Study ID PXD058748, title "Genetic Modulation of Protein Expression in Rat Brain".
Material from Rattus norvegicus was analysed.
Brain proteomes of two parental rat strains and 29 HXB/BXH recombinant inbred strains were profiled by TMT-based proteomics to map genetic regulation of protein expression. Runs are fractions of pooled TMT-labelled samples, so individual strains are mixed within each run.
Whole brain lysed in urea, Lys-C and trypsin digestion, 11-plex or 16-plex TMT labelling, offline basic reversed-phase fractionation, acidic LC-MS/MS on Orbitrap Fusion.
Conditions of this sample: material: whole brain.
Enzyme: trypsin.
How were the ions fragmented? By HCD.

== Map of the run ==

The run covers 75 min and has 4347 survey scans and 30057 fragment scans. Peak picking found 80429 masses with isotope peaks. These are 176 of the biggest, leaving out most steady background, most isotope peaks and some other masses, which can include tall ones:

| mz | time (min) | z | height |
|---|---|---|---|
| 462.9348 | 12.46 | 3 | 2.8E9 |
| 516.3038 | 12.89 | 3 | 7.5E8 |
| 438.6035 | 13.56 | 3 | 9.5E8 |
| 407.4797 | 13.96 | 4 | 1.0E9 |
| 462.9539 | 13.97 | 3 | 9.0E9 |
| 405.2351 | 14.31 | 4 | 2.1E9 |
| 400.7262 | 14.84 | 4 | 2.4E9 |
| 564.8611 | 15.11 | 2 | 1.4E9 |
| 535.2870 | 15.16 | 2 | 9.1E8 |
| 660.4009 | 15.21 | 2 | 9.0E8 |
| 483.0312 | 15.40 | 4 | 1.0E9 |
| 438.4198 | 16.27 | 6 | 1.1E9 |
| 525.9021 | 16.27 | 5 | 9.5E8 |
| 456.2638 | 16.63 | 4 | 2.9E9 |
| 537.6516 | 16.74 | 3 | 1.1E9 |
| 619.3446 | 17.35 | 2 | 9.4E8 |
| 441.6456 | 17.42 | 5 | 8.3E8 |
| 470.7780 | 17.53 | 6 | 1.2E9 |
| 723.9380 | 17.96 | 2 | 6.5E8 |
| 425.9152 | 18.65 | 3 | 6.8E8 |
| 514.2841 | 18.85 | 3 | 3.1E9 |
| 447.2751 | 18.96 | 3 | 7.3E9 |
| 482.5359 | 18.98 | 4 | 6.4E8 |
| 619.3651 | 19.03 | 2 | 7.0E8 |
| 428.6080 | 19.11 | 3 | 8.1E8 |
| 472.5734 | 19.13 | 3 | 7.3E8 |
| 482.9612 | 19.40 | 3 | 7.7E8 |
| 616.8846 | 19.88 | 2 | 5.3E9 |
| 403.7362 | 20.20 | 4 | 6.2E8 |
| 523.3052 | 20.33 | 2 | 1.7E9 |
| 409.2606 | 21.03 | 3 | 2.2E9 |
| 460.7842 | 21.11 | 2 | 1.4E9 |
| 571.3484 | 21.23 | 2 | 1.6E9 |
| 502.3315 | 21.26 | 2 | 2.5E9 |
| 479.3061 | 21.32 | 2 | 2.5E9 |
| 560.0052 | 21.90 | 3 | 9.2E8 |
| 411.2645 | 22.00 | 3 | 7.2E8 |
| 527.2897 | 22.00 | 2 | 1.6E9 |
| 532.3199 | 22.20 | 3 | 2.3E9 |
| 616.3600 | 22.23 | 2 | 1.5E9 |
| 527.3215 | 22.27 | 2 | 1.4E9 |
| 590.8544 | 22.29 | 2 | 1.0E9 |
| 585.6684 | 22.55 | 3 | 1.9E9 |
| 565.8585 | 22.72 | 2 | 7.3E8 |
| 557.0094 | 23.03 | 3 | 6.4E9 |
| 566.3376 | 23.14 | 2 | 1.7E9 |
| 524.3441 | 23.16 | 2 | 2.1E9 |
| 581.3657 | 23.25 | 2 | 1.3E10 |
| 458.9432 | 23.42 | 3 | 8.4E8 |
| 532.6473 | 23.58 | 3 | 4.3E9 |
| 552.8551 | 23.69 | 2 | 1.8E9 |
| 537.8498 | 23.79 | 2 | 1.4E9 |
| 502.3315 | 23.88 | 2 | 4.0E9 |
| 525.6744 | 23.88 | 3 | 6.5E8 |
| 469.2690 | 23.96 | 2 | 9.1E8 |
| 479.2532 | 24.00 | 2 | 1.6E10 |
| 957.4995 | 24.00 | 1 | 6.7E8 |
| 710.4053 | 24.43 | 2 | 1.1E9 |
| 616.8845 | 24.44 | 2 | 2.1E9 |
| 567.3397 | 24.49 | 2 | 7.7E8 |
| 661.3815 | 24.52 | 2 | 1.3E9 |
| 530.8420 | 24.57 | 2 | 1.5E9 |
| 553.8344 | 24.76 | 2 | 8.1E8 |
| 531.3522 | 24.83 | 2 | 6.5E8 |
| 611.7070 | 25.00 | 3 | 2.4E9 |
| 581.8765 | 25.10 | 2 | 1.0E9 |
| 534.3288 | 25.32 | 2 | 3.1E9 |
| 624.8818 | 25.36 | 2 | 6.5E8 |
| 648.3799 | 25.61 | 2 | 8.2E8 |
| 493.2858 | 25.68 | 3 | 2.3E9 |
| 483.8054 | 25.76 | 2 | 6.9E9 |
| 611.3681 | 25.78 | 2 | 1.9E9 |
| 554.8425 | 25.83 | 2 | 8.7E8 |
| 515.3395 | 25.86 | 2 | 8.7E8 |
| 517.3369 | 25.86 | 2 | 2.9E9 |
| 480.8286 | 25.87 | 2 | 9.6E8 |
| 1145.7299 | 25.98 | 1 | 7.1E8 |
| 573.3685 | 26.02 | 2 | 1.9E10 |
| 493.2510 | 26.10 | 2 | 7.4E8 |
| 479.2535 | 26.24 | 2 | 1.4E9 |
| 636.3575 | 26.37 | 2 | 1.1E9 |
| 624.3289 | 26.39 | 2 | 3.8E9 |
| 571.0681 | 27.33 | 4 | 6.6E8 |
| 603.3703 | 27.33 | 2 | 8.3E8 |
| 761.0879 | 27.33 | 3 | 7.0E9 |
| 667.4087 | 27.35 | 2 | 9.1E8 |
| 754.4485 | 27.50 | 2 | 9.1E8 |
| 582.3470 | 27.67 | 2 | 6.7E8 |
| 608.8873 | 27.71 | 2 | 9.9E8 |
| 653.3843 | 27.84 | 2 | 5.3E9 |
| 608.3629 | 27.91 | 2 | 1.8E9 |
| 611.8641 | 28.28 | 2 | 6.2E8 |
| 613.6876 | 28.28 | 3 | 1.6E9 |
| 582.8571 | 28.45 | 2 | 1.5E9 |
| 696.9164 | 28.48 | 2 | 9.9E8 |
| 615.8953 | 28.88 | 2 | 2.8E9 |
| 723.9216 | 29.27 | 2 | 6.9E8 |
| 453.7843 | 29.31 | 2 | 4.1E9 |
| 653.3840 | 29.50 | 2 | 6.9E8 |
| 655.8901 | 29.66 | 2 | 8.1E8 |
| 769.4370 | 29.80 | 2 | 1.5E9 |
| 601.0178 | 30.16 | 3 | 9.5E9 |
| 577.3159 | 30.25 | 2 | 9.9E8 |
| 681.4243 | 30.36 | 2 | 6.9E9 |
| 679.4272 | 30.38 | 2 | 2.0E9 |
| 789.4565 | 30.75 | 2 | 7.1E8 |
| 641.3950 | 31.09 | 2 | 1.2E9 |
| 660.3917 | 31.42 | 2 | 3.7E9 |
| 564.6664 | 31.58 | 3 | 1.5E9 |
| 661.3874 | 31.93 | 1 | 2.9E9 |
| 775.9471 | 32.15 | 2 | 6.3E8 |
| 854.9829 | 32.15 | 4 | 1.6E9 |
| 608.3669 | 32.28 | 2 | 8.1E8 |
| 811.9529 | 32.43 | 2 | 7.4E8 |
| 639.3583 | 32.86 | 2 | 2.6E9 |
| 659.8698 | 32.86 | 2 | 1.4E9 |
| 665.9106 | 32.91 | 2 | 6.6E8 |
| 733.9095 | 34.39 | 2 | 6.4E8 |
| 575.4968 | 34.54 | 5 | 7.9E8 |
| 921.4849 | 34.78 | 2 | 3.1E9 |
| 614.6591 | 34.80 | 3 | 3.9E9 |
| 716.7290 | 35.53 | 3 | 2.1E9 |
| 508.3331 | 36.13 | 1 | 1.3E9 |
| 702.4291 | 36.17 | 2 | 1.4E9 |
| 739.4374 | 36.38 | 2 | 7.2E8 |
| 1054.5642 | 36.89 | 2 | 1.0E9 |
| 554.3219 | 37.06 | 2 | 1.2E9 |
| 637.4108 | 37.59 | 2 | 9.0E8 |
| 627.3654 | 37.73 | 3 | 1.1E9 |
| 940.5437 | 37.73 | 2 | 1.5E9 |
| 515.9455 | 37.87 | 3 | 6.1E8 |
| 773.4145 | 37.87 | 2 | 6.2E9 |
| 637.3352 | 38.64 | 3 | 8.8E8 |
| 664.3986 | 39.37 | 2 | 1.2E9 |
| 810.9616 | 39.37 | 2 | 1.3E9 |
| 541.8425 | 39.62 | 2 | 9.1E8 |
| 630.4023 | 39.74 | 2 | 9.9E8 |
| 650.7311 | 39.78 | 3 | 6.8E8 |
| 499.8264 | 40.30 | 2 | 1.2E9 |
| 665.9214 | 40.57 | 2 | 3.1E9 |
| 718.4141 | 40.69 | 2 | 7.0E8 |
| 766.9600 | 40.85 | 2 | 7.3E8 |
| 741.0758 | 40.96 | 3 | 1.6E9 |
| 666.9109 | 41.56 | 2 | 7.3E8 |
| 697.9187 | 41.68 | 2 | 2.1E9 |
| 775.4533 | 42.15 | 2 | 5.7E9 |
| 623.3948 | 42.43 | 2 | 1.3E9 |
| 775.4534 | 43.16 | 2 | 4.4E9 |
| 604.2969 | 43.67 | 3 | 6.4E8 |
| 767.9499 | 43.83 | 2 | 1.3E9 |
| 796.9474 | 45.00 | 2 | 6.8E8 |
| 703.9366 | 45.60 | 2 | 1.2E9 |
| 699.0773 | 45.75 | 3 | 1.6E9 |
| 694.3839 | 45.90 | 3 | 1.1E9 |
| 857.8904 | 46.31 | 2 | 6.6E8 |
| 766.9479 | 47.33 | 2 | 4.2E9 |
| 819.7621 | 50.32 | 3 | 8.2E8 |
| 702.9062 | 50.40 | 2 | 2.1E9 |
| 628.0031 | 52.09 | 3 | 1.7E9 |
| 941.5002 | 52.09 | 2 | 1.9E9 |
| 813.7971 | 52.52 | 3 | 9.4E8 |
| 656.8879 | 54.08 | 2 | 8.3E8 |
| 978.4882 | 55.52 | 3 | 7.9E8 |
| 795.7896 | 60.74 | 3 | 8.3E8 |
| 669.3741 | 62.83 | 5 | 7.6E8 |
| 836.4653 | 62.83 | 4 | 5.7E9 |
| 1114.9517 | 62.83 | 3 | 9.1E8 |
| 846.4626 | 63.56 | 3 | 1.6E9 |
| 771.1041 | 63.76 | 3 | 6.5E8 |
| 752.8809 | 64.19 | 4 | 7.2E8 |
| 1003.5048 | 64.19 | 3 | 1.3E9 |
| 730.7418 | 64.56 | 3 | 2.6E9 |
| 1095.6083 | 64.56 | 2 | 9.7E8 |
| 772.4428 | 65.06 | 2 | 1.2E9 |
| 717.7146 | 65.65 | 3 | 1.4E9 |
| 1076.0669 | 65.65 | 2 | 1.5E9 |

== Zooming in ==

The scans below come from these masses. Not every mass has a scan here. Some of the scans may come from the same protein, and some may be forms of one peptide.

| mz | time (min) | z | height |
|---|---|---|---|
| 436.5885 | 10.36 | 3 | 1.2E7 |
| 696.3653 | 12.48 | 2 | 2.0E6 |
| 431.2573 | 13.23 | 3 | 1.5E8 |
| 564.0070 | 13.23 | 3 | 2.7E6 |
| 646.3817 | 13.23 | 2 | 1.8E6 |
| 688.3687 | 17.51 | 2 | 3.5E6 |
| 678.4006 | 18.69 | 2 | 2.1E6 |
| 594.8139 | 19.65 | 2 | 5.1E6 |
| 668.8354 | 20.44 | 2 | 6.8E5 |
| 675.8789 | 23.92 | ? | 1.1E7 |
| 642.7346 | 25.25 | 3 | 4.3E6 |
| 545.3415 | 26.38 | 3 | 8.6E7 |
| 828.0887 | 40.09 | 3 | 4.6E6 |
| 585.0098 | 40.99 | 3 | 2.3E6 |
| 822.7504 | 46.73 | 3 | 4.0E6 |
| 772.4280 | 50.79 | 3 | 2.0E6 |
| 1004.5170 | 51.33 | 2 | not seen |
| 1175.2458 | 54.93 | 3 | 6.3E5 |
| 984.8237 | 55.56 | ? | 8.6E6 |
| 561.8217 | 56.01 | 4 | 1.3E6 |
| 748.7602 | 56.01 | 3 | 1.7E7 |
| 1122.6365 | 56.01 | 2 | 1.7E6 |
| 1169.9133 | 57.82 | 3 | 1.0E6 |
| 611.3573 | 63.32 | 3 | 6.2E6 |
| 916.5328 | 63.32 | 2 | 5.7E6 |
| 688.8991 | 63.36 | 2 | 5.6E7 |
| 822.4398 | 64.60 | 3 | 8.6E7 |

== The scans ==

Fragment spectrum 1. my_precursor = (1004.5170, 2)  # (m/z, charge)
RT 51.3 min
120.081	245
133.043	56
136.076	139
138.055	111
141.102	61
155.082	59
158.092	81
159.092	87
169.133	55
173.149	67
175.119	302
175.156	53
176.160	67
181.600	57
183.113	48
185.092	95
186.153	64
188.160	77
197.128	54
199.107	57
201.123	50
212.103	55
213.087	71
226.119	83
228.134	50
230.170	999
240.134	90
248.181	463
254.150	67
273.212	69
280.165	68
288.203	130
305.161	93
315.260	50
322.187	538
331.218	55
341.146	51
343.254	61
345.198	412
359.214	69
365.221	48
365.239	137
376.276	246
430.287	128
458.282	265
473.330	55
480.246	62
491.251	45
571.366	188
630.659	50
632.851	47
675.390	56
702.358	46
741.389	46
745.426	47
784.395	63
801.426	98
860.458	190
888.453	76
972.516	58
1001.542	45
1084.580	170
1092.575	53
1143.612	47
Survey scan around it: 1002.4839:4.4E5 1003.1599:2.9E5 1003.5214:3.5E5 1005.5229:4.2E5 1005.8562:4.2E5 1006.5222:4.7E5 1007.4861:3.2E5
Peak assignments: {"imm F": 120.081, "y1-NH3": 158.092, "y1": 175.119, "cleaved tag": 230.170, "y2-NH3": 305.161, "y2": 322.187, "b1": 345.198, "internal-PPLG": 365.221, "a2": 430.287, "b2": 458.282, "internal-PPLGD": 480.246, "b3": 571.366, "b5": 745.426, "y7-NH3": 784.395, "y7": 801.426, "b6": 860.458, "y8": 888.453, "parent-CH4SO++": 972.516, "y9": 1001.542, "y10-CH4SO": 1084.580, "b9-CH4SO": 1143.612}
Peptide call: (tmt)-DLLSSDM(ox)ISPPLGDFR (0.99)
Protein: Cdc42 effector protein 2 (Cdc42ep2, Q5PQP4)

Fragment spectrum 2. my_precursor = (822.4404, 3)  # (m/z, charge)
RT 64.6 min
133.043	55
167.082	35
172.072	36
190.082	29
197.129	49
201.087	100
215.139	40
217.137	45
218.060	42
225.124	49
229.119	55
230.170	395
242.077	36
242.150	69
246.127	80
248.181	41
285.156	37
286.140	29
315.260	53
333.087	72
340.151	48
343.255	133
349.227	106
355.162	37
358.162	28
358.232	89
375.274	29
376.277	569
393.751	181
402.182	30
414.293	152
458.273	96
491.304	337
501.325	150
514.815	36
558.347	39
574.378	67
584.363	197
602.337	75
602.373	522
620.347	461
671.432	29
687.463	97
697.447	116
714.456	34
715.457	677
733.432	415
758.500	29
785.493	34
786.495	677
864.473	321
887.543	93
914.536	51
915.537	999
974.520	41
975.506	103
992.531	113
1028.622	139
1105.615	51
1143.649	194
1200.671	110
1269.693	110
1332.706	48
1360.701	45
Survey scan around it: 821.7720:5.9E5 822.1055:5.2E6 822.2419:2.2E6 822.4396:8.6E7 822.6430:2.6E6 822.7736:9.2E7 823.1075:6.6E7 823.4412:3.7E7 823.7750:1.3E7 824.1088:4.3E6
Peak assignments: {"imm C(cam)": 133.043, "internal-TL-H2O": 197.129, "internal-AE": 201.087, "internal-TL": 215.139, "internal-GC(cam)": 218.060, "internal-LD": 229.119, "cleaved tag": 230.170, "internal-LQ": 242.150, "internal-LDG": 286.140, "a1": 315.260, "internal-DGC(cam)": 333.087, "internal-ELD-H2O": 340.151, "b1": 343.255, "internal-ELD": 358.162, "y1": 376.277, "internal-C(cam)LQ": 402.182, "b2": 414.293, "y2": 491.304, "b3": 501.325, "a4": 574.378, "b4-H2O": 584.363, "y3-H2O": 602.337, "b4": 602.373, "y3": 620.347, "a5": 687.463, "b5-H2O": 697.447, "b5": 715.457, "y4": 733.432, "a6": 758.500, "b6": 786.495, "y5": 864.473, "a7": 887.543, "b7": 915.537, "y6-H2O": 974.520, "y6-NH3": 975.506, "y6": 992.531, "b8": 1028.622, "y7": 1105.615, "b9": 1143.649, "b10": 1200.671, "a11": 1332.706, "b11": 1360.701}
Peptide call: (tmt)-LASTLAELDGC(cam)LQMLEDK(tmt) (0.99)
Protein: glutathione transferase (Gstt3, A0A8I6GKZ0)

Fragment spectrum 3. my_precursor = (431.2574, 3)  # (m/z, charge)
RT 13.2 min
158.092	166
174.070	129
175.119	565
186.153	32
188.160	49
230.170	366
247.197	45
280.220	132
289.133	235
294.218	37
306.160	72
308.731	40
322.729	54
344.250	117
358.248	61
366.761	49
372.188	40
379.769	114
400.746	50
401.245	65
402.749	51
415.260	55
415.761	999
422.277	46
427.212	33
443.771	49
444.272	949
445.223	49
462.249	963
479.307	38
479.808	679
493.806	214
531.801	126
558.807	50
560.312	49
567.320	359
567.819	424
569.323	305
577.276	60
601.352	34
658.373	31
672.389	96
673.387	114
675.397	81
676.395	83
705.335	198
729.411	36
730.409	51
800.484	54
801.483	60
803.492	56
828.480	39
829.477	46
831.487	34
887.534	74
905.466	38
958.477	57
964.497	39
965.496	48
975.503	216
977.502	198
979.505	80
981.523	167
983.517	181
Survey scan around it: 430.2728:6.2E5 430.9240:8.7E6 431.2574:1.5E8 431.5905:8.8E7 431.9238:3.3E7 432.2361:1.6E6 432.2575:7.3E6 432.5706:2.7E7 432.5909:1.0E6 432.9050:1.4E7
Peak assignments: {"y1-NH3": 158.092, "y1": 175.119, "cleaved tag": 230.170, "y2-NH3": 289.133, "b1++": 294.218, "y2": 306.160, "b2++": 322.729, "b3++": 358.248, "b4++": 415.761, "b5++": 444.272, "y4-NH3": 445.223, "y4": 462.249, "b6++": 493.806, "y5": 577.276, "y7": 705.335, "b5": 887.534}
Peptide call: (tmt)-K(tmt)GADGVMR (0.99)
Protein: Clathrin coat assembly protein AP180 (Snap91, Q05140)

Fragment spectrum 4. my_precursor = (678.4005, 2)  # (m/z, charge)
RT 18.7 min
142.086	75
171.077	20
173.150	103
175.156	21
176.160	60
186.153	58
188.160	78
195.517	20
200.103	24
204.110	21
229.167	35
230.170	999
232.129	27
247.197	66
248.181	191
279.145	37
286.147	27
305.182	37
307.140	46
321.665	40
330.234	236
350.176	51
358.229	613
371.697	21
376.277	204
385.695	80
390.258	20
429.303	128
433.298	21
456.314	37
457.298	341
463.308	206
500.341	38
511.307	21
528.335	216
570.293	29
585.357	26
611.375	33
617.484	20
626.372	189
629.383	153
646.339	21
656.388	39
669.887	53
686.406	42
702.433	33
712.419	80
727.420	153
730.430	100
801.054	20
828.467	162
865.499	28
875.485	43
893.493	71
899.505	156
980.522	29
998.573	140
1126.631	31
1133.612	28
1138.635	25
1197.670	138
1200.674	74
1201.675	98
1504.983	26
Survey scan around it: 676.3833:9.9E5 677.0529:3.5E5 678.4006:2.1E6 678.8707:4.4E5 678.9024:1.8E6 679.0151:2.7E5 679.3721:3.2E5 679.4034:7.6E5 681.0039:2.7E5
Peak assignments: {"cleaved tag": 230.170, "a1": 330.234, "b1": 358.229, "y1": 376.277, "a2": 429.303, "b2": 457.298, "y2": 463.308, "a3": 500.341, "b3-NH3": 511.307, "b3": 528.335, "b4-H2O": 611.375, "y3": 626.372, "b4": 629.383, "parent-NH3++": 669.887, "a5": 702.433, "b5-H2O": 712.419, "y4": 727.420, "b5": 730.430, "y5": 828.467, "a6": 865.499, "b6-H2O": 875.485, "b6": 893.493, "y6": 899.505, "b7": 980.522, "y7": 998.573}
Peptide call: (tmt)-QVATTYSK(tmt) (0.99)
Protein: Thyrotropin-releasing hormone-degrading ectoenzyme (Trhde, Q10836)

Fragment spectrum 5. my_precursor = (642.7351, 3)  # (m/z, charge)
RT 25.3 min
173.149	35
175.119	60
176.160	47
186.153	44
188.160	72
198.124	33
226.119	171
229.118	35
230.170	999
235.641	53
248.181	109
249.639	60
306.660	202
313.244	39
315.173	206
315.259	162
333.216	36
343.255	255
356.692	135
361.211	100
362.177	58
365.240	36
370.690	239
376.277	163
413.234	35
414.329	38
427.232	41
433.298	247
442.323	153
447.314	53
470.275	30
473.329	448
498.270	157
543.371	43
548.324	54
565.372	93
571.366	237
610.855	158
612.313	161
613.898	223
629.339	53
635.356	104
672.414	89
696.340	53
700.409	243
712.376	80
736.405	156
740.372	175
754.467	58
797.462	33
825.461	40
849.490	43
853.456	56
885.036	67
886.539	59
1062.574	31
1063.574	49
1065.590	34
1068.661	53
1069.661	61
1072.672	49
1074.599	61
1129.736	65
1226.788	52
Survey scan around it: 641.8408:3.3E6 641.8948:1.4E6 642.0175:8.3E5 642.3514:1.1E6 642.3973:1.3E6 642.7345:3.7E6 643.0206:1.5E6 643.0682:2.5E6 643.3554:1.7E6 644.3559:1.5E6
Peak assignments: {"cleaved tag": 230.170, "a1": 315.259, "b1": 343.255, "y1": 376.277, "a2": 414.329, "b2": 442.323, "y2": 473.329, "a3": 543.371, "y6++": 565.372, "b3": 571.366, "y7++": 613.898, "a4": 672.414, "b4": 700.409, "internal-PPTTK(tmt)": 754.467, "b5": 797.462, "y6": 1129.736, "y7": 1226.788}
Peptide call: (tmt)-LVEEPPTTK(tmt)PK(tmt) (0.99)
Protein: Ras-related protein Rab (Rab32, A0ABK0LDU5)
Likely interfering peptide: (tmt)-MHNQIPQITSDGK(tmt) [z=3] - y2 433.298, b2 498.270, y3 548.324, b3 612.313, y4 635.356, y5 736.405, b4 740.372, y6 849.490, b5 853.456, y8 1074.599

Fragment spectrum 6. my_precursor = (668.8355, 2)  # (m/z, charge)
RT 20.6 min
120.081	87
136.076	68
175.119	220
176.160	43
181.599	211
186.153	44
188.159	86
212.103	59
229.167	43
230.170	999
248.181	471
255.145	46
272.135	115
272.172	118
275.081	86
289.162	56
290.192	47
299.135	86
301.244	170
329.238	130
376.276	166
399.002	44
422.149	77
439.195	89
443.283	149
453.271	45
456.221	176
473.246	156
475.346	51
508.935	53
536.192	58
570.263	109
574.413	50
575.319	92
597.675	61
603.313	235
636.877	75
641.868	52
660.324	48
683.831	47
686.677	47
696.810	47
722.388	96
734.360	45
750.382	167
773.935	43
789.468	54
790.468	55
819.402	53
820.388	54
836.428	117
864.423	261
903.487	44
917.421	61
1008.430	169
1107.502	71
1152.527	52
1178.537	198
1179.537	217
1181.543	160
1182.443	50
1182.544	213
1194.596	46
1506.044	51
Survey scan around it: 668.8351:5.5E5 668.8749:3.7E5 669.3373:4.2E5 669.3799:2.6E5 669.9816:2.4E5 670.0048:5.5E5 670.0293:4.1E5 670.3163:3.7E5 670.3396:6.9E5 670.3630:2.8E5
Peak assignments: {"imm F": 120.081, "y1": 175.119, "cleaved tag": 230.170, "y2-NH3": 272.135, "y2": 289.162, "internal-NPS": 299.135, "a1": 301.244, "b1": 329.238, "internal-NC(cam)F": 422.149, "b2": 443.283, "y4-NH3": 456.221, "y4": 473.246, "internal-NC(cam)FN": 536.192, "y5-NH3": 570.263, "a3": 575.319, "b3": 603.313, "parent-NH3++": 660.324, "a4": 722.388, "y6": 734.360, "b4": 750.382, "a5": 836.428, "b5": 864.423, "y8": 1008.430}
Peptide call: (tmt)-VNC(cam)FNPSNR (0.99)
Protein: PNMA family member 3 (Pnma3, D3Z8Y9)

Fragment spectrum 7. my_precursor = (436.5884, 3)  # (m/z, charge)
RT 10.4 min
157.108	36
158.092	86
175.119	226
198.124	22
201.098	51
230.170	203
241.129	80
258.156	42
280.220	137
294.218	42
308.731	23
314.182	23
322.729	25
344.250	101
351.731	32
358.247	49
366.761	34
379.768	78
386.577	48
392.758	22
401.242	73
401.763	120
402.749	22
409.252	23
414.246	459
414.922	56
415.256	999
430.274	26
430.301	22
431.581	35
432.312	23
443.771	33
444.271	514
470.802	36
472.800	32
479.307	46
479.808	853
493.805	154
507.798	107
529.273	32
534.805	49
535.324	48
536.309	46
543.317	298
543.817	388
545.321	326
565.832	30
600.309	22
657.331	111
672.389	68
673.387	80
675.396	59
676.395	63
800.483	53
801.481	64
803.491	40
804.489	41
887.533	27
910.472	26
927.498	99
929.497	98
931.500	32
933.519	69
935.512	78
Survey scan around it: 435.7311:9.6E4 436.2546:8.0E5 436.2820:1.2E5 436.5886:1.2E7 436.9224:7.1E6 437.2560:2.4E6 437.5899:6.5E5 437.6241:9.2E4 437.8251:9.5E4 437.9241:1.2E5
Relative to scan 3, the neutral mass is about 15.99 Da heavier. Recurring here: scan 3's b1++, b2++, b3++, b5, b5++, b6++ and y1.
Peak assignments: {"y1-H2O": 157.108, "y1-NH3": 158.092, "y1": 175.119, "cleaved tag": 230.170, "y2-CH4SO": 258.156, "b1++": 294.218, "b2++": 322.729, "b3++": 358.247, "y4-CH4SO": 414.246, "parent-CH4SO+++": 415.256, "b5++": 444.271, "b6++": 493.805, "y5-CH4SO": 529.273, "y6-CH4SO": 600.309, "y7-CH4SO": 657.331, "b5": 887.533}
Peptide call: (tmt)-K(tmt)GADGVM(ox)R (0.98)
Protein: Clathrin coat assembly protein AP180 (Snap91, Q05140)

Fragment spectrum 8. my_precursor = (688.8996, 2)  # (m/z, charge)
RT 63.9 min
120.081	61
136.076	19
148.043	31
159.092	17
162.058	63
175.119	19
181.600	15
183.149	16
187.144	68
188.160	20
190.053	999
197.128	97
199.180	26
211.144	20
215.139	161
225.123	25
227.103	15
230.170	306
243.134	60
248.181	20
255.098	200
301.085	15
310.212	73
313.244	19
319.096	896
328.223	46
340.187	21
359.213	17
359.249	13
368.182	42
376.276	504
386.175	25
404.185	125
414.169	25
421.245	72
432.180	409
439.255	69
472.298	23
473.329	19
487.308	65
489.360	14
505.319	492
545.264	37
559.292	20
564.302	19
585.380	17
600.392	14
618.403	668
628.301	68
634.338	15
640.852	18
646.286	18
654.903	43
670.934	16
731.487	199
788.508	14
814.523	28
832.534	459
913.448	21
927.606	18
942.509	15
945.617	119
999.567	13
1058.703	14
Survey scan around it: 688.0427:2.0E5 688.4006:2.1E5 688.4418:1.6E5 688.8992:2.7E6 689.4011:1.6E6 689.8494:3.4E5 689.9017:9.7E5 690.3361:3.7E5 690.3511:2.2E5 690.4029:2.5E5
Peak assignments: {"a1": 162.058, "internal-IT-CO": 187.144, "b1": 190.053, "internal-IT-H2O": 197.128, "internal-IT": 215.139, "internal-EL-H2O": 225.123, "cleaved tag": 230.170, "internal-EL": 243.134, "b2-CH4SO": 255.098, "b2-H2O": 301.085, "internal-LIT-H2O": 310.212, "b2": 319.096, "internal-LIT": 328.223, "y1-NH3": 359.249, "b3-CH4SO": 368.182, "y1": 376.276, "a3": 404.185, "b3-H2O": 414.169, "b3": 432.180, "y2-H2O": 487.308, "y2": 505.319, "b4": 545.264, "y3-H2O": 600.392, "y3": 618.403, "b5-H2O": 628.301, "y4": 731.487, "y5-H2O": 814.523, "y5": 832.534, "y6-H2O": 927.606, "y6": 945.617, "y7": 1058.703}
Peptide call: (ac)-M(ox)ELITILEK(tmt) (0.99)
Protein: Importin subunit beta-1 (Kpnb1, P52296)

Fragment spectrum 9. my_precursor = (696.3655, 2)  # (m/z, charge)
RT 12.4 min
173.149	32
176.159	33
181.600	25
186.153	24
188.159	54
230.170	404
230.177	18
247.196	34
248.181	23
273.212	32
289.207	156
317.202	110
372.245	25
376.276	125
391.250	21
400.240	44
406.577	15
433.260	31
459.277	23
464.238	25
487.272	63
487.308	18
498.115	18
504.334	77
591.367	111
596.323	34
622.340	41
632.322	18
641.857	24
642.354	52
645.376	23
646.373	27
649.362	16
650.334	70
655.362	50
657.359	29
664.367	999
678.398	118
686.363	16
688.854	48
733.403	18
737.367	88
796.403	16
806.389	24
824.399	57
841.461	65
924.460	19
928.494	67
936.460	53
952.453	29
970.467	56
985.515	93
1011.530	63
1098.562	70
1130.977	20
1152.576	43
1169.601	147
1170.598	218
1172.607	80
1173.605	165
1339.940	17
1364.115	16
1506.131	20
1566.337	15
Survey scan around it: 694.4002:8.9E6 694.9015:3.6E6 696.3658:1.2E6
Peak assignments: {"cleaved tag": 230.170, "a1": 289.207, "b1": 317.202, "y1": 376.276, "b2-CH4SO": 400.240, "b2": 464.238, "b3-CH4SO": 487.272, "y2-NH3": 487.308, "y2": 504.334, "y3": 591.367, "b4-CH4SO": 650.334, "parent-CH4SO++": 664.367, "y4": 678.398, "b5-CH4SO": 737.367, "b6-CH4SO": 824.399, "y5": 841.461, "y6": 928.494, "b7-CH4SO": 952.453, "y7-CH4SO": 1011.530}
Peptide call: (tmt)-SM(ox)SYSSQK(tmt) (0.99)
Protein: Palmitoyltransferase ZDHHC5 (Zdhhc5, Q2THW7)

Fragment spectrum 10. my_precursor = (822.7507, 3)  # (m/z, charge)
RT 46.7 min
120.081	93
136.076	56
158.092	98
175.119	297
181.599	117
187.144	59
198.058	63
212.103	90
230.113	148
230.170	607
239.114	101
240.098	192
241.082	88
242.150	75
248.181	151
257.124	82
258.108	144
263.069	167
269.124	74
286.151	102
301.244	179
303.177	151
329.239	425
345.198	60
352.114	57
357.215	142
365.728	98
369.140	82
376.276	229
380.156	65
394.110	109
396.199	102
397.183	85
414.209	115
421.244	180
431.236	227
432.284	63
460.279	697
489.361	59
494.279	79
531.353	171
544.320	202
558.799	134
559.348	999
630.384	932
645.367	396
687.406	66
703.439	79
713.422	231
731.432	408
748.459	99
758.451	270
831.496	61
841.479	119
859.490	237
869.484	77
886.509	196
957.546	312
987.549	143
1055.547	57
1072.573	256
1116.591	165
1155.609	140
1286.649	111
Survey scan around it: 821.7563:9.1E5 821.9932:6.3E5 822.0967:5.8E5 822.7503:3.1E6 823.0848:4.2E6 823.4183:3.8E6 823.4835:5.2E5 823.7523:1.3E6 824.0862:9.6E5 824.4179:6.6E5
Peak assignments: {"y1-NH3": 158.092, "y1": 175.119, "internal-TQ-H2O": 212.103, "internal-TQ": 230.113, "cleaved tag": 230.170, "internal-QE-H2O": 240.098, "internal-QL": 242.150, "internal-QQ": 257.124, "internal-QE": 258.108, "internal-M(ox)D": 263.069, "y2-NH3": 286.151, "a1": 301.244, "y2": 303.177, "b1": 329.239, "internal-MM(ox)D": 394.110, "y3-NH3": 414.209, "y3": 431.236, "a2": 432.284, "b2": 460.279, "a3": 531.353, "y4": 544.320, "b3": 559.348, "b4": 630.384, "y5": 645.367, "a5": 703.439, "b5-H2O": 713.422, "b5": 731.432, "y6": 758.451, "a6": 831.496, "b6-H2O": 841.479, "b6": 859.490, "y7-NH3": 869.484, "y7": 886.509, "y8": 957.546, "b7": 987.549, "y9-NH3": 1055.547, "y9": 1072.573, "b8": 1116.591, "y10-CH4SO": 1155.609, "y11-CH4SO": 1286.649}
Peptide call: (tmt)-VMVATQQEMM(ox)DAQLTLQQR (0.55) / (tmt)-VMVATQQEM(ox)MDAQLTLQQR (0.45)
Protein: NADH dehydrogenase [ubiquinone] 1 beta subcomplex subunit 7 (Ndufb7, D3ZLT1)

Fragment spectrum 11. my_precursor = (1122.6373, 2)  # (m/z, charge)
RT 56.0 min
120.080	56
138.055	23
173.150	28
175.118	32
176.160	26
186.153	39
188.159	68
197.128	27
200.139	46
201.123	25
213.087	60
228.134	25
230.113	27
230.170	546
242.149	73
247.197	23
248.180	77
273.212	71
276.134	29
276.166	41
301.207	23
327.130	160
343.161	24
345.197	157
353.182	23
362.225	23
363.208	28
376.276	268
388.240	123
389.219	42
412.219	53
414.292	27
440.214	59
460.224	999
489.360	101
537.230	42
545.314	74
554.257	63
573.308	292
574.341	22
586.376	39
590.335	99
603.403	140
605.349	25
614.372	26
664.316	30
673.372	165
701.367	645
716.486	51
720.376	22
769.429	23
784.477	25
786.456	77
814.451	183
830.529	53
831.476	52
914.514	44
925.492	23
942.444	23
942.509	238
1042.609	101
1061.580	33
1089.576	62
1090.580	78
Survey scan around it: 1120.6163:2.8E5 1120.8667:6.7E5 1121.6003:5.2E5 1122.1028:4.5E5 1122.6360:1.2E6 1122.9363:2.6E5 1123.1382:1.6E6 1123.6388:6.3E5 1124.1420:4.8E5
Peak assignments: {"imm F": 120.080, "internal-NI-CO": 200.139, "internal-PD": 213.087, "internal-NI": 228.134, "cleaved tag": 230.170, "internal-IQ": 242.149, "internal-QF": 276.134, "internal-PDN": 327.130, "internal-DNI": 343.161, "b1": 345.197, "y1": 376.276, "internal-IQF": 389.219, "internal-LPDN": 440.214, "b2": 460.224, "y2": 489.360, "a3": 545.314, "internal-PDNIN": 554.257, "b3": 573.308, "y3-NH3": 586.376, "y3": 603.403, "a4": 673.372, "b4": 701.367, "y4": 716.486, "a5": 786.456, "b5": 814.451, "y5": 830.529, "a6": 914.514, "b6": 942.509, "y7": 1042.609, "a7": 1061.580, "b7": 1089.576, "b7 isotope": 1090.580}
Peptide call: (tmt)-DDIQIQFLPDNINIK(tmt) (0.99)
Protein: NudC domain-containing protein 1 (Nudcd1, A0A9K3Y8F7)

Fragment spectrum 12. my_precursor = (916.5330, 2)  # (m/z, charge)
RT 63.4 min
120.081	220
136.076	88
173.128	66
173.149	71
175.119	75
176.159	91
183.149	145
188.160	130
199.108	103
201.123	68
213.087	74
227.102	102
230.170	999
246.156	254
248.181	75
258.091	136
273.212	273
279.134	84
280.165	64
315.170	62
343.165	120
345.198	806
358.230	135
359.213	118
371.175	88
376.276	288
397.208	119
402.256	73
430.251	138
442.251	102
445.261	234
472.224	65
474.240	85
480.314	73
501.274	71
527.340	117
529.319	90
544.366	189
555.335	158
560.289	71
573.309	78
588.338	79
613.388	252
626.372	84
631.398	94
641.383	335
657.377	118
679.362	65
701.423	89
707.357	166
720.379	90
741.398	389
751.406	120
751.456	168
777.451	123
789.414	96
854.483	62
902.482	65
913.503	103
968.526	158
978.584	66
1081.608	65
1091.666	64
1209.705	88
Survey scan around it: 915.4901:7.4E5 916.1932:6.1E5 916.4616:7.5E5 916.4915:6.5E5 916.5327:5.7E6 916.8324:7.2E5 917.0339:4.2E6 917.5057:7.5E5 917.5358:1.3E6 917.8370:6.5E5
Peak assignments: {"imm F": 120.081, "cleaved tag": 230.170, "b1": 345.198, "internal-PLAD": 397.208, "b2": 442.251, "a3": 527.340, "b3": 555.335, "b4": 626.372, "b5": 741.398, "y4": 751.456, "b10++": 777.451, "b6": 854.483, "b7": 968.526, "y6": 978.584, "b8": 1081.608, "y7": 1091.666}
Peptide call: (tmt)-DPLADLNIK(tmt)DFL (0.99)
Protein: Clathrin coat assembly protein AP180 (Snap91, Q05140)

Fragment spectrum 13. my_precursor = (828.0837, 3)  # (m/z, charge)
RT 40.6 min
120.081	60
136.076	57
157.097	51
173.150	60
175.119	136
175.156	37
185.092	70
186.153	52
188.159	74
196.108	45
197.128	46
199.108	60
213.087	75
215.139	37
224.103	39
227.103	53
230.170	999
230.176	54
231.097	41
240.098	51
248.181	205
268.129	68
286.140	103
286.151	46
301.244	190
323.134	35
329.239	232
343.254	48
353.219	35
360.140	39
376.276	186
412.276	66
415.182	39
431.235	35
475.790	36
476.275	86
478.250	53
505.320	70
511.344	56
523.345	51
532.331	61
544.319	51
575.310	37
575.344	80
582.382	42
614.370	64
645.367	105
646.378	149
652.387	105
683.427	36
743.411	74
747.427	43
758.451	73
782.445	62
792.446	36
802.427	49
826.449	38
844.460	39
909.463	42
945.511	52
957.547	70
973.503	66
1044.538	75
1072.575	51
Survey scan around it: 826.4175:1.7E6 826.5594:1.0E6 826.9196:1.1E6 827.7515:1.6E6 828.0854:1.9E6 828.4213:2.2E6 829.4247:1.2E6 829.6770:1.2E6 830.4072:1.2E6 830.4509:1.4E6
Peak assignments: {"y1": 175.119, "cleaved tag": 230.170, "y2-NH3": 286.151, "a1": 301.244, "b1": 329.239, "b2-CH4SO": 412.276, "y3": 431.235, "b2": 476.275, "b3-CH4SO": 511.344, "y4": 544.319, "b3": 575.344, "b4-CH4SO": 582.382, "y5": 645.367, "b4": 646.378, "b5-CH4SO": 683.427, "b5": 747.427, "y6": 758.451, "y8": 957.547, "y9": 1072.575}
Peptide call: (tmt)-VM(ox)VATQQEMM(ox)DAQLTLQQR (0.55) / (tmt)-VM(ox)VATQQEM(ox)MDAQLTLQQR (0.45)
Protein: NADH dehydrogenase [ubiquinone] 1 beta subcomplex subunit 7 (Ndufb7, D3ZLT1)

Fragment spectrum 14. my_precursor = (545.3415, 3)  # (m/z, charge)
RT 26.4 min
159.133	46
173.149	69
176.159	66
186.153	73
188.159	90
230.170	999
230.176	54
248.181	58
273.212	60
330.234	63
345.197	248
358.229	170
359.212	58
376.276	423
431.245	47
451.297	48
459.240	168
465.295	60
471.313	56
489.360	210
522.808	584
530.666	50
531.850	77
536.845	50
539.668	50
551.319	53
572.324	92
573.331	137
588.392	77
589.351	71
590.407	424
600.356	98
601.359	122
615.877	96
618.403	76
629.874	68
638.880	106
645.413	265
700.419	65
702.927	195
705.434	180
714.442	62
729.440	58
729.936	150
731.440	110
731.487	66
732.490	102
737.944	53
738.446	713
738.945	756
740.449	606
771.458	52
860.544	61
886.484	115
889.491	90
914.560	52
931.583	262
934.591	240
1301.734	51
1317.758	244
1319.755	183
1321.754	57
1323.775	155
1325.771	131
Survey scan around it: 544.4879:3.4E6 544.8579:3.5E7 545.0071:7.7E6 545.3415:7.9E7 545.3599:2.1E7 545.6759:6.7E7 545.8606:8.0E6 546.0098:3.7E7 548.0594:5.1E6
Peak assignments: {"cleaved tag": 230.170, "b1": 345.197, "y1": 376.276, "a2": 431.245, "b2": 459.240, "b4++": 465.295, "y2": 489.360, "b5++": 522.808, "y5++": 531.850, "parent-NH3+++": 539.668, "b3": 572.324, "b6++": 573.331, "y6++": 588.392, "y3": 590.407, "b7++": 629.874, "y7++": 645.413, "internal-NLK(tmt)D": 700.419, "y4": 705.434}
Peptide call: (tmt)-DNLK(tmt)DTLK(tmt) (0.99)
Protein: Auxilin (Dnajc6, A0A0G2JY26)

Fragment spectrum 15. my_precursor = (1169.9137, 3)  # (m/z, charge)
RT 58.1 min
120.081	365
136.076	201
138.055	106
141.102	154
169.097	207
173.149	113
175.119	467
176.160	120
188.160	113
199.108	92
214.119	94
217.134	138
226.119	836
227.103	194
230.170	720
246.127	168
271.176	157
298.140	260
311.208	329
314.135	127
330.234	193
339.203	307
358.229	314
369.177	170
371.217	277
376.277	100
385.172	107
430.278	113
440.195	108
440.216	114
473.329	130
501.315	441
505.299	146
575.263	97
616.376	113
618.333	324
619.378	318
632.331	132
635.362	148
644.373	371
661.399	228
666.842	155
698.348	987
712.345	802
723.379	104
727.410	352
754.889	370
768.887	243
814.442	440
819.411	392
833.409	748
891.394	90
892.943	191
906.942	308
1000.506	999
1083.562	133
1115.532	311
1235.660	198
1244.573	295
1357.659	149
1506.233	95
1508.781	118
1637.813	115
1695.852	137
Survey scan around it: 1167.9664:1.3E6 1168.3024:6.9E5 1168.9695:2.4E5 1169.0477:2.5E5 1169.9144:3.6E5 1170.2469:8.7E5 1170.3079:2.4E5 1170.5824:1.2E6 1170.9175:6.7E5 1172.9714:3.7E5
Peak assignments: {"imm F": 120.081, "imm Y": 136.076, "internal-PA-CO": 141.102, "internal-PA": 169.097, "y1": 175.119, "internal-PE-CO": 199.108, "internal-AAA": 214.119, "internal-PAG": 226.119, "internal-PE": 227.103, "cleaved tag": 230.170, "y2-NH3": 271.176, "internal-PEA": 298.140, "internal-ESP": 314.135, "a1": 330.234, "internal-PAGL": 339.203, "b1": 358.229, "internal-PEAA": 369.177, "b4-NH3++": 371.217, "internal-SPEA": 385.172, "y4": 430.278, "internal-PPMGG": 440.195, "internal-PEAAA": 440.216, "y5": 501.315, "b2": 505.299, "b9++": 632.331, "b3-NH3": 644.373, "b3": 661.399, "b10++": 712.345, "y7": 727.410, "b11++": 768.887, "y8": 814.442, "b12++": 833.409, "b13++": 906.942, "y10": 1000.506, "b8-NH3": 1083.562, "y11": 1115.532, "y12": 1244.573, "y13": 1357.659, "y17": 1695.852}
Peptide call: (tmt)-QFRPPMGGYC(cam)LEFPAGLIEDGESPEAAALR (0.99)
Protein: ADP-sugar pyrophosphatase (Nudt5, Q6AY63)

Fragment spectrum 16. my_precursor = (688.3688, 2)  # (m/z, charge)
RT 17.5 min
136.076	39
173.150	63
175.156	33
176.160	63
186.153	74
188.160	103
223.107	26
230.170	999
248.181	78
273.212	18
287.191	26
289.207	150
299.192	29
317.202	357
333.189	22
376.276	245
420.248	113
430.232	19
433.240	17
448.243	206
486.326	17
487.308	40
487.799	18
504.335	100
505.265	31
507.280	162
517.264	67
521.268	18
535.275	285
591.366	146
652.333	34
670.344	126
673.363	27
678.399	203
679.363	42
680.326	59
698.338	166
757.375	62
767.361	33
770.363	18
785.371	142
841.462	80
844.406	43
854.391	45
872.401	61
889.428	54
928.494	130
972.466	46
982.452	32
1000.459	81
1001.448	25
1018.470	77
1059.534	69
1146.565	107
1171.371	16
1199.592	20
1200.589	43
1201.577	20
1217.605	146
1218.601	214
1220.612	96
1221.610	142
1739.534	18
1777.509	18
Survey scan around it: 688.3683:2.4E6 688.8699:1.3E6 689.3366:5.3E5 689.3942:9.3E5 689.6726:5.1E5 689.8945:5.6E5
Relative to scan 9, the neutral mass is about 15.99 Da lighter. Shared peaks include that scan's b1, y1, y2, y3, y4, y5 and y6. Shifted by that mass: scan 9's b2 to 448.243.
Peak assignments: {"imm Y": 136.076, "cleaved tag": 230.170, "a1": 289.207, "b1": 317.202, "y1": 376.276, "a2": 420.248, "b2-H2O": 430.232, "b2": 448.243, "y2-H2O": 486.326, "y2-NH3": 487.308, "y2": 504.335, "a3": 507.280, "b3-H2O": 517.264, "y7-H2O++": 521.268, "b3": 535.275, "y3": 591.366, "a4": 670.344, "y4": 678.399, "parent-H2O++": 679.363, "b4-H2O": 680.326, "b4": 698.338, "a5": 757.375, "b5-H2O": 767.361, "b5": 785.371, "y5": 841.462, "a6": 844.406, "b6-H2O": 854.391, "b6": 872.401, "y6": 928.494, "a7": 972.466, "b7-H2O": 982.452, "b7": 1000.459, "y7": 1059.534}
Peptide call: (tmt)-SMSYSSQK(tmt) (0.99)
Protein: Palmitoyltransferase ZDHHC5 (Zdhhc5, Q2THW7)

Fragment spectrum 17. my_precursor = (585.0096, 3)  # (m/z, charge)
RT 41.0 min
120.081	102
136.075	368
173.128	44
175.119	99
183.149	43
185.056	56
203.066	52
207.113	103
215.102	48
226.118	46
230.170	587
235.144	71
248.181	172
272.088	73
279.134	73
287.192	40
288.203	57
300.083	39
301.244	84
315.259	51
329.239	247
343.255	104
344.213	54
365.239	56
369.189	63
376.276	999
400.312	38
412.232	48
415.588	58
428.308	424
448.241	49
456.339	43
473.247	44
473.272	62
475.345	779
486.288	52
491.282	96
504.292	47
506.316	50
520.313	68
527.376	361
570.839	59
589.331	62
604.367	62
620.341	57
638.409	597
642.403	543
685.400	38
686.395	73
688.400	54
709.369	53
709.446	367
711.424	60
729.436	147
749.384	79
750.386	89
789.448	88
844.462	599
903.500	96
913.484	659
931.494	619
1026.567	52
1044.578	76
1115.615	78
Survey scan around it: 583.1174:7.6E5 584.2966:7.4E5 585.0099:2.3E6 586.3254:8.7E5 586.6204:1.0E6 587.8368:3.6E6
Peak assignments: {"imm Y": 136.075, "internal-DS-H2O": 185.056, "internal-DS": 203.066, "internal-VD": 215.102, "cleaved tag": 230.170, "a1": 301.244, "b1": 329.239, "y1": 376.276, "a2": 400.312, "b2": 428.308, "y2": 475.345, "b3": 527.376, "y3": 638.409, "b4": 642.403, "y4": 709.446, "b5-H2O": 711.424, "b5": 729.436, "b6": 844.462, "a7": 903.500, "b7-H2O": 913.484, "b7": 931.494, "b8-H2O": 1026.567, "b8": 1044.578, "b9": 1115.615}
Peptide call: (tmt)-VVVDSDSLAYVK(tmt) (0.99)
Protein: Iron-sulfur cluster assembly 2 homolog, mitochondrial (Isca2, A6JDY3)

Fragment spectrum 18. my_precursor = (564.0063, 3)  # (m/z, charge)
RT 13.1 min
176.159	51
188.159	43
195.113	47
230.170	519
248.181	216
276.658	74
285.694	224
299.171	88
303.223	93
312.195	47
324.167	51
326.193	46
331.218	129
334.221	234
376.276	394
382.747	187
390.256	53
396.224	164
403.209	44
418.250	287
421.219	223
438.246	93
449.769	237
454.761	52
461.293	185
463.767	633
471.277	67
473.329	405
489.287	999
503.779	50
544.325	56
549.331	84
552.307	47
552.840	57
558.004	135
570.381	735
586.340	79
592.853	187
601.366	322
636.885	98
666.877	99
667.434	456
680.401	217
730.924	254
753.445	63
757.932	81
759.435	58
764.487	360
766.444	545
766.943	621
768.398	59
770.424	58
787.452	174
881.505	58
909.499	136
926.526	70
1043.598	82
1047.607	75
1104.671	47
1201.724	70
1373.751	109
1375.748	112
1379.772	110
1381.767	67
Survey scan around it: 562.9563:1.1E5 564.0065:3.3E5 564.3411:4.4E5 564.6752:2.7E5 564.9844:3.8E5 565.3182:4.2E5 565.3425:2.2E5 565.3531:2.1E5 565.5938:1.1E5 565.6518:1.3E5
Peak assignments: {"internal-PP": 195.113, "cleaved tag": 230.170, "y3++": 285.694, "a1": 303.223, "b1": 331.218, "y4++": 334.221, "y1": 376.276, "y5++": 382.747, "a2": 390.256, "b2": 418.250, "internal-PPSR": 438.246, "b7-H2O++": 454.761, "a3": 461.293, "b7++": 463.767, "b3-H2O": 471.277, "y2": 473.329, "b3": 489.287, "b8-NH3++": 503.779, "y8-NH3++": 544.325, "b9-NH3++": 552.307, "y8++": 552.840, "parent-H2O+++": 558.004, "y3": 570.381, "b4": 586.340, "y9-NH3++": 592.853, "y9++": 601.366, "y10++": 636.885, "y4": 667.434, "y11++": 680.401, "y5": 764.487, "b6": 770.424, "b7-NH3": 909.499, "b7": 926.526, "y8": 1104.671, "y9": 1201.724}
Peptide call: (tmt)-TSAPPSRPPPPK(tmt) (0.99)
Protein: Bridging integrator 2 (Bin2, Q68FR2)

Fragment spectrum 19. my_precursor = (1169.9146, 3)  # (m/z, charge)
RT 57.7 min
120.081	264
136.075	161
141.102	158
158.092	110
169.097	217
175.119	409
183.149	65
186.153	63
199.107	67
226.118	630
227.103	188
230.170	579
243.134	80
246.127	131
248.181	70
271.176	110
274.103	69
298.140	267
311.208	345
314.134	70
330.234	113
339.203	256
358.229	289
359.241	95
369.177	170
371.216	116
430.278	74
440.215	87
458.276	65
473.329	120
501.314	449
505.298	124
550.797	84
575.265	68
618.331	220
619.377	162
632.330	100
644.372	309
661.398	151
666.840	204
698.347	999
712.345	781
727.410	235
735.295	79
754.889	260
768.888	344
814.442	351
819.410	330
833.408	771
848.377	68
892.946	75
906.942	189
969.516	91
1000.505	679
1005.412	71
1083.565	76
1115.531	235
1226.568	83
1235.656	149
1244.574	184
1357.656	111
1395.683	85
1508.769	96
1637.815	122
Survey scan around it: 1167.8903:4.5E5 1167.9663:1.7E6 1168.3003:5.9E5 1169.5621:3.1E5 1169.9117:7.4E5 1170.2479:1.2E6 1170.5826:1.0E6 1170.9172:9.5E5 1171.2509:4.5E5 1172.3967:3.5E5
The same precursor as scan 15 and at about the same time. Recurring here: scan 15's y4, y5, y7, y8, y10, y11, y12 and y13.
Peak assignments: {"imm F": 120.081, "imm Y": 136.075, "internal-PA-CO": 141.102, "y1-NH3": 158.092, "internal-PA": 169.097, "y1": 175.119, "internal-PE-CO": 199.107, "internal-PAG": 226.118, "internal-PE": 227.103, "cleaved tag": 230.170, "internal-LE": 243.134, "y2-NH3": 271.176, "internal-GES": 274.103, "internal-PEA": 298.140, "internal-ESP": 314.134, "a1": 330.234, "internal-PAGL": 339.203, "b1": 358.229, "y3": 359.241, "internal-PEAA": 369.177, "b4-NH3++": 371.216, "y4": 430.278, "internal-PEAAA": 440.215, "y5": 501.314, "b2": 505.298, "b8++": 550.797, "b9++": 632.330, "b3-NH3": 644.372, "b3": 661.398, "b10++": 712.345, "y7": 727.410, "b11++": 768.888, "y8": 814.442, "b12++": 833.408, "b13++": 906.942, "b6-NH3": 969.516, "y10": 1000.505, "b8-NH3": 1083.565, "y11": 1115.531, "y12-H2O": 1226.568, "y12": 1244.574, "y13": 1357.656}
Peptide call: (tmt)-QFRPPMGGYC(cam)LEFPAGLIEDGESPEAAALR (0.99)
Protein: ADP-sugar pyrophosphatase (Nudt5, Q6AY63)

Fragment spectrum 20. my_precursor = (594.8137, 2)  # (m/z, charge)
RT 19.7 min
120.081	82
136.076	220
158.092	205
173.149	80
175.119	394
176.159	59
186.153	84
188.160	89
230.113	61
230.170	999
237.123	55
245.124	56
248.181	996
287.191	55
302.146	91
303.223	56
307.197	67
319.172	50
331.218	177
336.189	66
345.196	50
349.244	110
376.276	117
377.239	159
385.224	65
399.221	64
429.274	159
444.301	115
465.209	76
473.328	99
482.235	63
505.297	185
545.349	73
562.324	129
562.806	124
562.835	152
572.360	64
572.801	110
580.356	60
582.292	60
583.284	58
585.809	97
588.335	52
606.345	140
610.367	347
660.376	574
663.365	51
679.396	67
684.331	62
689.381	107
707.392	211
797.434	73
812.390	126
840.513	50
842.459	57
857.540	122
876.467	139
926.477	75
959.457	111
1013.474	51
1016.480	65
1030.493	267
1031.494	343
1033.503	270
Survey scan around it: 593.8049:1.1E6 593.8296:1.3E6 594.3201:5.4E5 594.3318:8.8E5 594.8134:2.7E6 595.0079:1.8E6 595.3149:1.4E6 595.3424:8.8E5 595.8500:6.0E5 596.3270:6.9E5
Peak assignments: {"imm F": 120.081, "imm Y": 136.076, "y1-NH3": 158.092, "y1": 175.119, "cleaved tag": 230.170, "y2-NH3": 245.124, "y3-NH3": 302.146, "y3": 319.172, "a1": 349.244, "b1": 377.239, "y4-NH3": 465.209, "y4": 482.235, "b2": 505.297, "y5": 583.284, "parent-H2O++": 585.809, "b3-H2O": 588.335, "b3": 606.345, "a4": 679.396, "y6": 684.331, "b4-H2O": 689.381, "b4": 707.392, "y7": 812.390}
Peptide call: (tmt)-FQTTYGSR (0.99)
Protein: Vesicle-associated membrane protein 7 (Vamp7, Q9JHW5)

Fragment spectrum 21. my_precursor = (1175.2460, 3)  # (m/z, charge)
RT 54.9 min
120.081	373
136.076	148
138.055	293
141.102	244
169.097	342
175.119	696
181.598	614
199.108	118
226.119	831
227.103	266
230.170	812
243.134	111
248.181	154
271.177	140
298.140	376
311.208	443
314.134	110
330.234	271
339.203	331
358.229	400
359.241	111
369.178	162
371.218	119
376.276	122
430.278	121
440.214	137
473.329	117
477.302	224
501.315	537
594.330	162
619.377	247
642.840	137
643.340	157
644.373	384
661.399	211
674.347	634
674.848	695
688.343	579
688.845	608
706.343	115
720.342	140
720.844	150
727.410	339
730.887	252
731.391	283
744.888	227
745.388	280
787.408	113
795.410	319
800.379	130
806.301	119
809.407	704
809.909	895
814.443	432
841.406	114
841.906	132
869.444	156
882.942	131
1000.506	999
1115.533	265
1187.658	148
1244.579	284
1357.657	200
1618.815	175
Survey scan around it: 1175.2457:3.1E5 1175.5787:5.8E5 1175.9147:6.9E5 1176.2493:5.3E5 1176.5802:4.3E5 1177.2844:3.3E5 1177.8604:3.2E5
Compared with scan 19, this peptide measures about 15.99 Da heavier. Recurring here: that scan's y4, y5, y7, y8, y10, y11, y12 and y13. Moved by the same mass, divided by the ion's charge: that scan's b10++ to 720.342, b12++ to 841.406.
Peak assignments: {"imm F": 120.081, "imm Y": 136.076, "y1": 175.119, "internal-PAG": 226.119, "cleaved tag": 230.170, "y2-NH3": 271.177, "internal-PEA": 298.140, "internal-ESP": 314.134, "a1": 330.234, "internal-PAGL": 339.203, "b1": 358.229, "y3": 359.241, "internal-PEAA": 369.178, "b4-NH3++": 371.218, "y4": 430.278, "internal-PEAAA": 440.214, "a2": 477.302, "y5": 501.315, "b3-NH3": 644.373, "b3": 661.399, "b10++": 720.342, "b10++ isotope": 720.844, "y7": 727.410, "y8": 814.443, "b12++": 841.406, "b12++ isotope": 841.906, "y10": 1000.506, "y11": 1115.533, "y12": 1244.579, "y13": 1357.657}
Peptide call: (tmt)-QFRPPM(ox)GGYC(cam)LEFPAGLIEDGESPEAAALR (0.90)
Protein: ADP-sugar pyrophosphatase (Nudt5, Q6AY63)

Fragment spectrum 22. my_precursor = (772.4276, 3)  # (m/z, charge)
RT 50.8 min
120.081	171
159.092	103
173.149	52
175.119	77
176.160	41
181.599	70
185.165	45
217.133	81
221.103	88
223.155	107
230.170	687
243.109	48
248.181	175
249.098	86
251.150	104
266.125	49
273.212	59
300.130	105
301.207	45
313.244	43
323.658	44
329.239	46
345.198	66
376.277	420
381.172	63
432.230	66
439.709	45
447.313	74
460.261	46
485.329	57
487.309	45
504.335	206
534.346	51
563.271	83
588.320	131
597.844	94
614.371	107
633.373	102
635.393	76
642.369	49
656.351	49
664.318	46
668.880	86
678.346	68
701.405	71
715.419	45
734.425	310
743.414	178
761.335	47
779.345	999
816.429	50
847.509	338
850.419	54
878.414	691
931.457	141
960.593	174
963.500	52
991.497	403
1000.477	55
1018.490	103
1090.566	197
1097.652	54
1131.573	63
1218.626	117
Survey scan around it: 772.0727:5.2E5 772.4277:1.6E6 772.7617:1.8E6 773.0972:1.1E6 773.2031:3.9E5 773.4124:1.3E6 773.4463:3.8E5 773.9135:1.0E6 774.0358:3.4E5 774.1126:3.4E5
Peak assignments: {"internal-HL-CO": 223.155, "cleaved tag": 230.170, "internal-HL": 251.150, "internal-QH": 266.125, "b1": 345.198, "y1": 376.277, "b2": 432.230, "y2-NH3": 487.309, "y2": 504.335, "b3": 563.271, "y3": 633.373, "b4": 664.318, "b10++": 678.346, "y4": 734.425, "b5-H2O": 761.335, "b5": 779.345, "y5": 847.509, "a6": 850.419, "b6": 878.414, "y6": 960.593, "a7": 963.500, "b7": 991.497, "b8": 1090.566, "y7": 1097.652, "b9": 1218.626}
Peptide call: (tmt)-DSMTDVIVQHLITEQK(tmt) (0.99)
Protein: Intraflagellar transport protein 122 homolog (Ift122, A0ABK0LHF1)

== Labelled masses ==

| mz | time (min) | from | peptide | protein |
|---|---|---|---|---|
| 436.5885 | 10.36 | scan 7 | (tmt)-K(tmt)GADGVM(ox)R | Snap91 |
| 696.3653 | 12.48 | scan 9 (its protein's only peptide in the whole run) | (tmt)-SM(ox)SYSSQK(tmt) | Zdhhc5 (rests on one peptide) |
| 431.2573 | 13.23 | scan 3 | (tmt)-K(tmt)GADGVMR | Snap91 |
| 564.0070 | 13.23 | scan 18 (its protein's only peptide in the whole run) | (tmt)-TSAPPSRPPPPK(tmt) | Bin2 (rests on one peptide) |
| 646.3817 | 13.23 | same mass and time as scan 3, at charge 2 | (tmt)-K(tmt)GADGVMR | Snap91 |
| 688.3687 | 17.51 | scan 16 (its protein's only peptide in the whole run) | (tmt)-SMSYSSQK(tmt) | Zdhhc5 (rests on one peptide) |
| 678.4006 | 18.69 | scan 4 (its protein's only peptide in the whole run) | (tmt)-QVATTYSK(tmt) | Trhde (rests on one peptide) |
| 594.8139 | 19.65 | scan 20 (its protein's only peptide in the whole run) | (tmt)-FQTTYGSR | Vamp7 (rests on one peptide) |
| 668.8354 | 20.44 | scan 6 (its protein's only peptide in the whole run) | (tmt)-VNC(cam)FNPSNR | Pnma3 (rests on one peptide) |
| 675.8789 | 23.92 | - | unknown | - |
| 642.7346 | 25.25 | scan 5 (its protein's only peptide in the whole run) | (tmt)-LVEEPPTTK(tmt)PK(tmt) | Rab32 (rests on one peptide) |
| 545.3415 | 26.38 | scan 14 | (tmt)-DNLK(tmt)DTLK(tmt) | Dnajc6 |
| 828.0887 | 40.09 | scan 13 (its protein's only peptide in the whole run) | (tmt)-VM(ox)VATQQEMM(ox)DAQLTLQQR (site uncertain) | Ndufb7 (rests on one peptide) |
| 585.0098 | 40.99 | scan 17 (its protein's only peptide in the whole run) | (tmt)-VVVDSDSLAYVK(tmt) | Isca2 (rests on one peptide) |
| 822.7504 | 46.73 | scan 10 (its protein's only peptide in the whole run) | (tmt)-VMVATQQEMM(ox)DAQLTLQQR (site uncertain) | Ndufb7 (rests on one peptide) |
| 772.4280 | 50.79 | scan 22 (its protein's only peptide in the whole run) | (tmt)-DSMTDVIVQHLITEQK(tmt) | Ift122 (rests on one peptide) |
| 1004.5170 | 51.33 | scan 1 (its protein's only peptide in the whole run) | (tmt)-DLLSSDM(ox)ISPPLGDFR | Cdc42ep2 (rests on one peptide) |
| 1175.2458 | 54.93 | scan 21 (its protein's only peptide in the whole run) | (tmt)-QFRPPM(ox)GGYC(cam)LEFPAGLIEDGESPEAAALR | Nudt5 (rests on one peptide) |
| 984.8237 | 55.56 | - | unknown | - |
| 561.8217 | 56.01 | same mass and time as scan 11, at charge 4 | (tmt)-DDIQIQFLPDNINIK(tmt) | Nudcd1 |
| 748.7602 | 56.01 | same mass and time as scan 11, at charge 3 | (tmt)-DDIQIQFLPDNINIK(tmt) | Nudcd1 |
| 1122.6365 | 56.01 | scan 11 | (tmt)-DDIQIQFLPDNINIK(tmt) | Nudcd1 |
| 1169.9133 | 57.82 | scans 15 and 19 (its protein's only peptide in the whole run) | (tmt)-QFRPPMGGYC(cam)LEFPAGLIEDGESPEAAALR | Nudt5 (rests on one peptide) |
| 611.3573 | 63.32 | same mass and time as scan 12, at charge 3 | (tmt)-DPLADLNIK(tmt)DFL | Snap91 |
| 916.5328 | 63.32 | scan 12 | (tmt)-DPLADLNIK(tmt)DFL | Snap91 |
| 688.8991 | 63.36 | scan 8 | (ac)-M(ox)ELITILEK(tmt) | Kpnb1 |
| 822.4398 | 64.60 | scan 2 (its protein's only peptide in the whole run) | (tmt)-LASTLAELDGC(cam)LQMLEDK(tmt) | Gstt3 (rests on one peptide) |

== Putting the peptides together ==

- Scans 3, 7 and 12: 2 peptides of Clathrin coat assembly protein AP180 (Snap91, Q05140). These scans cover residues 150-157 and 904-915 of its 915 residues.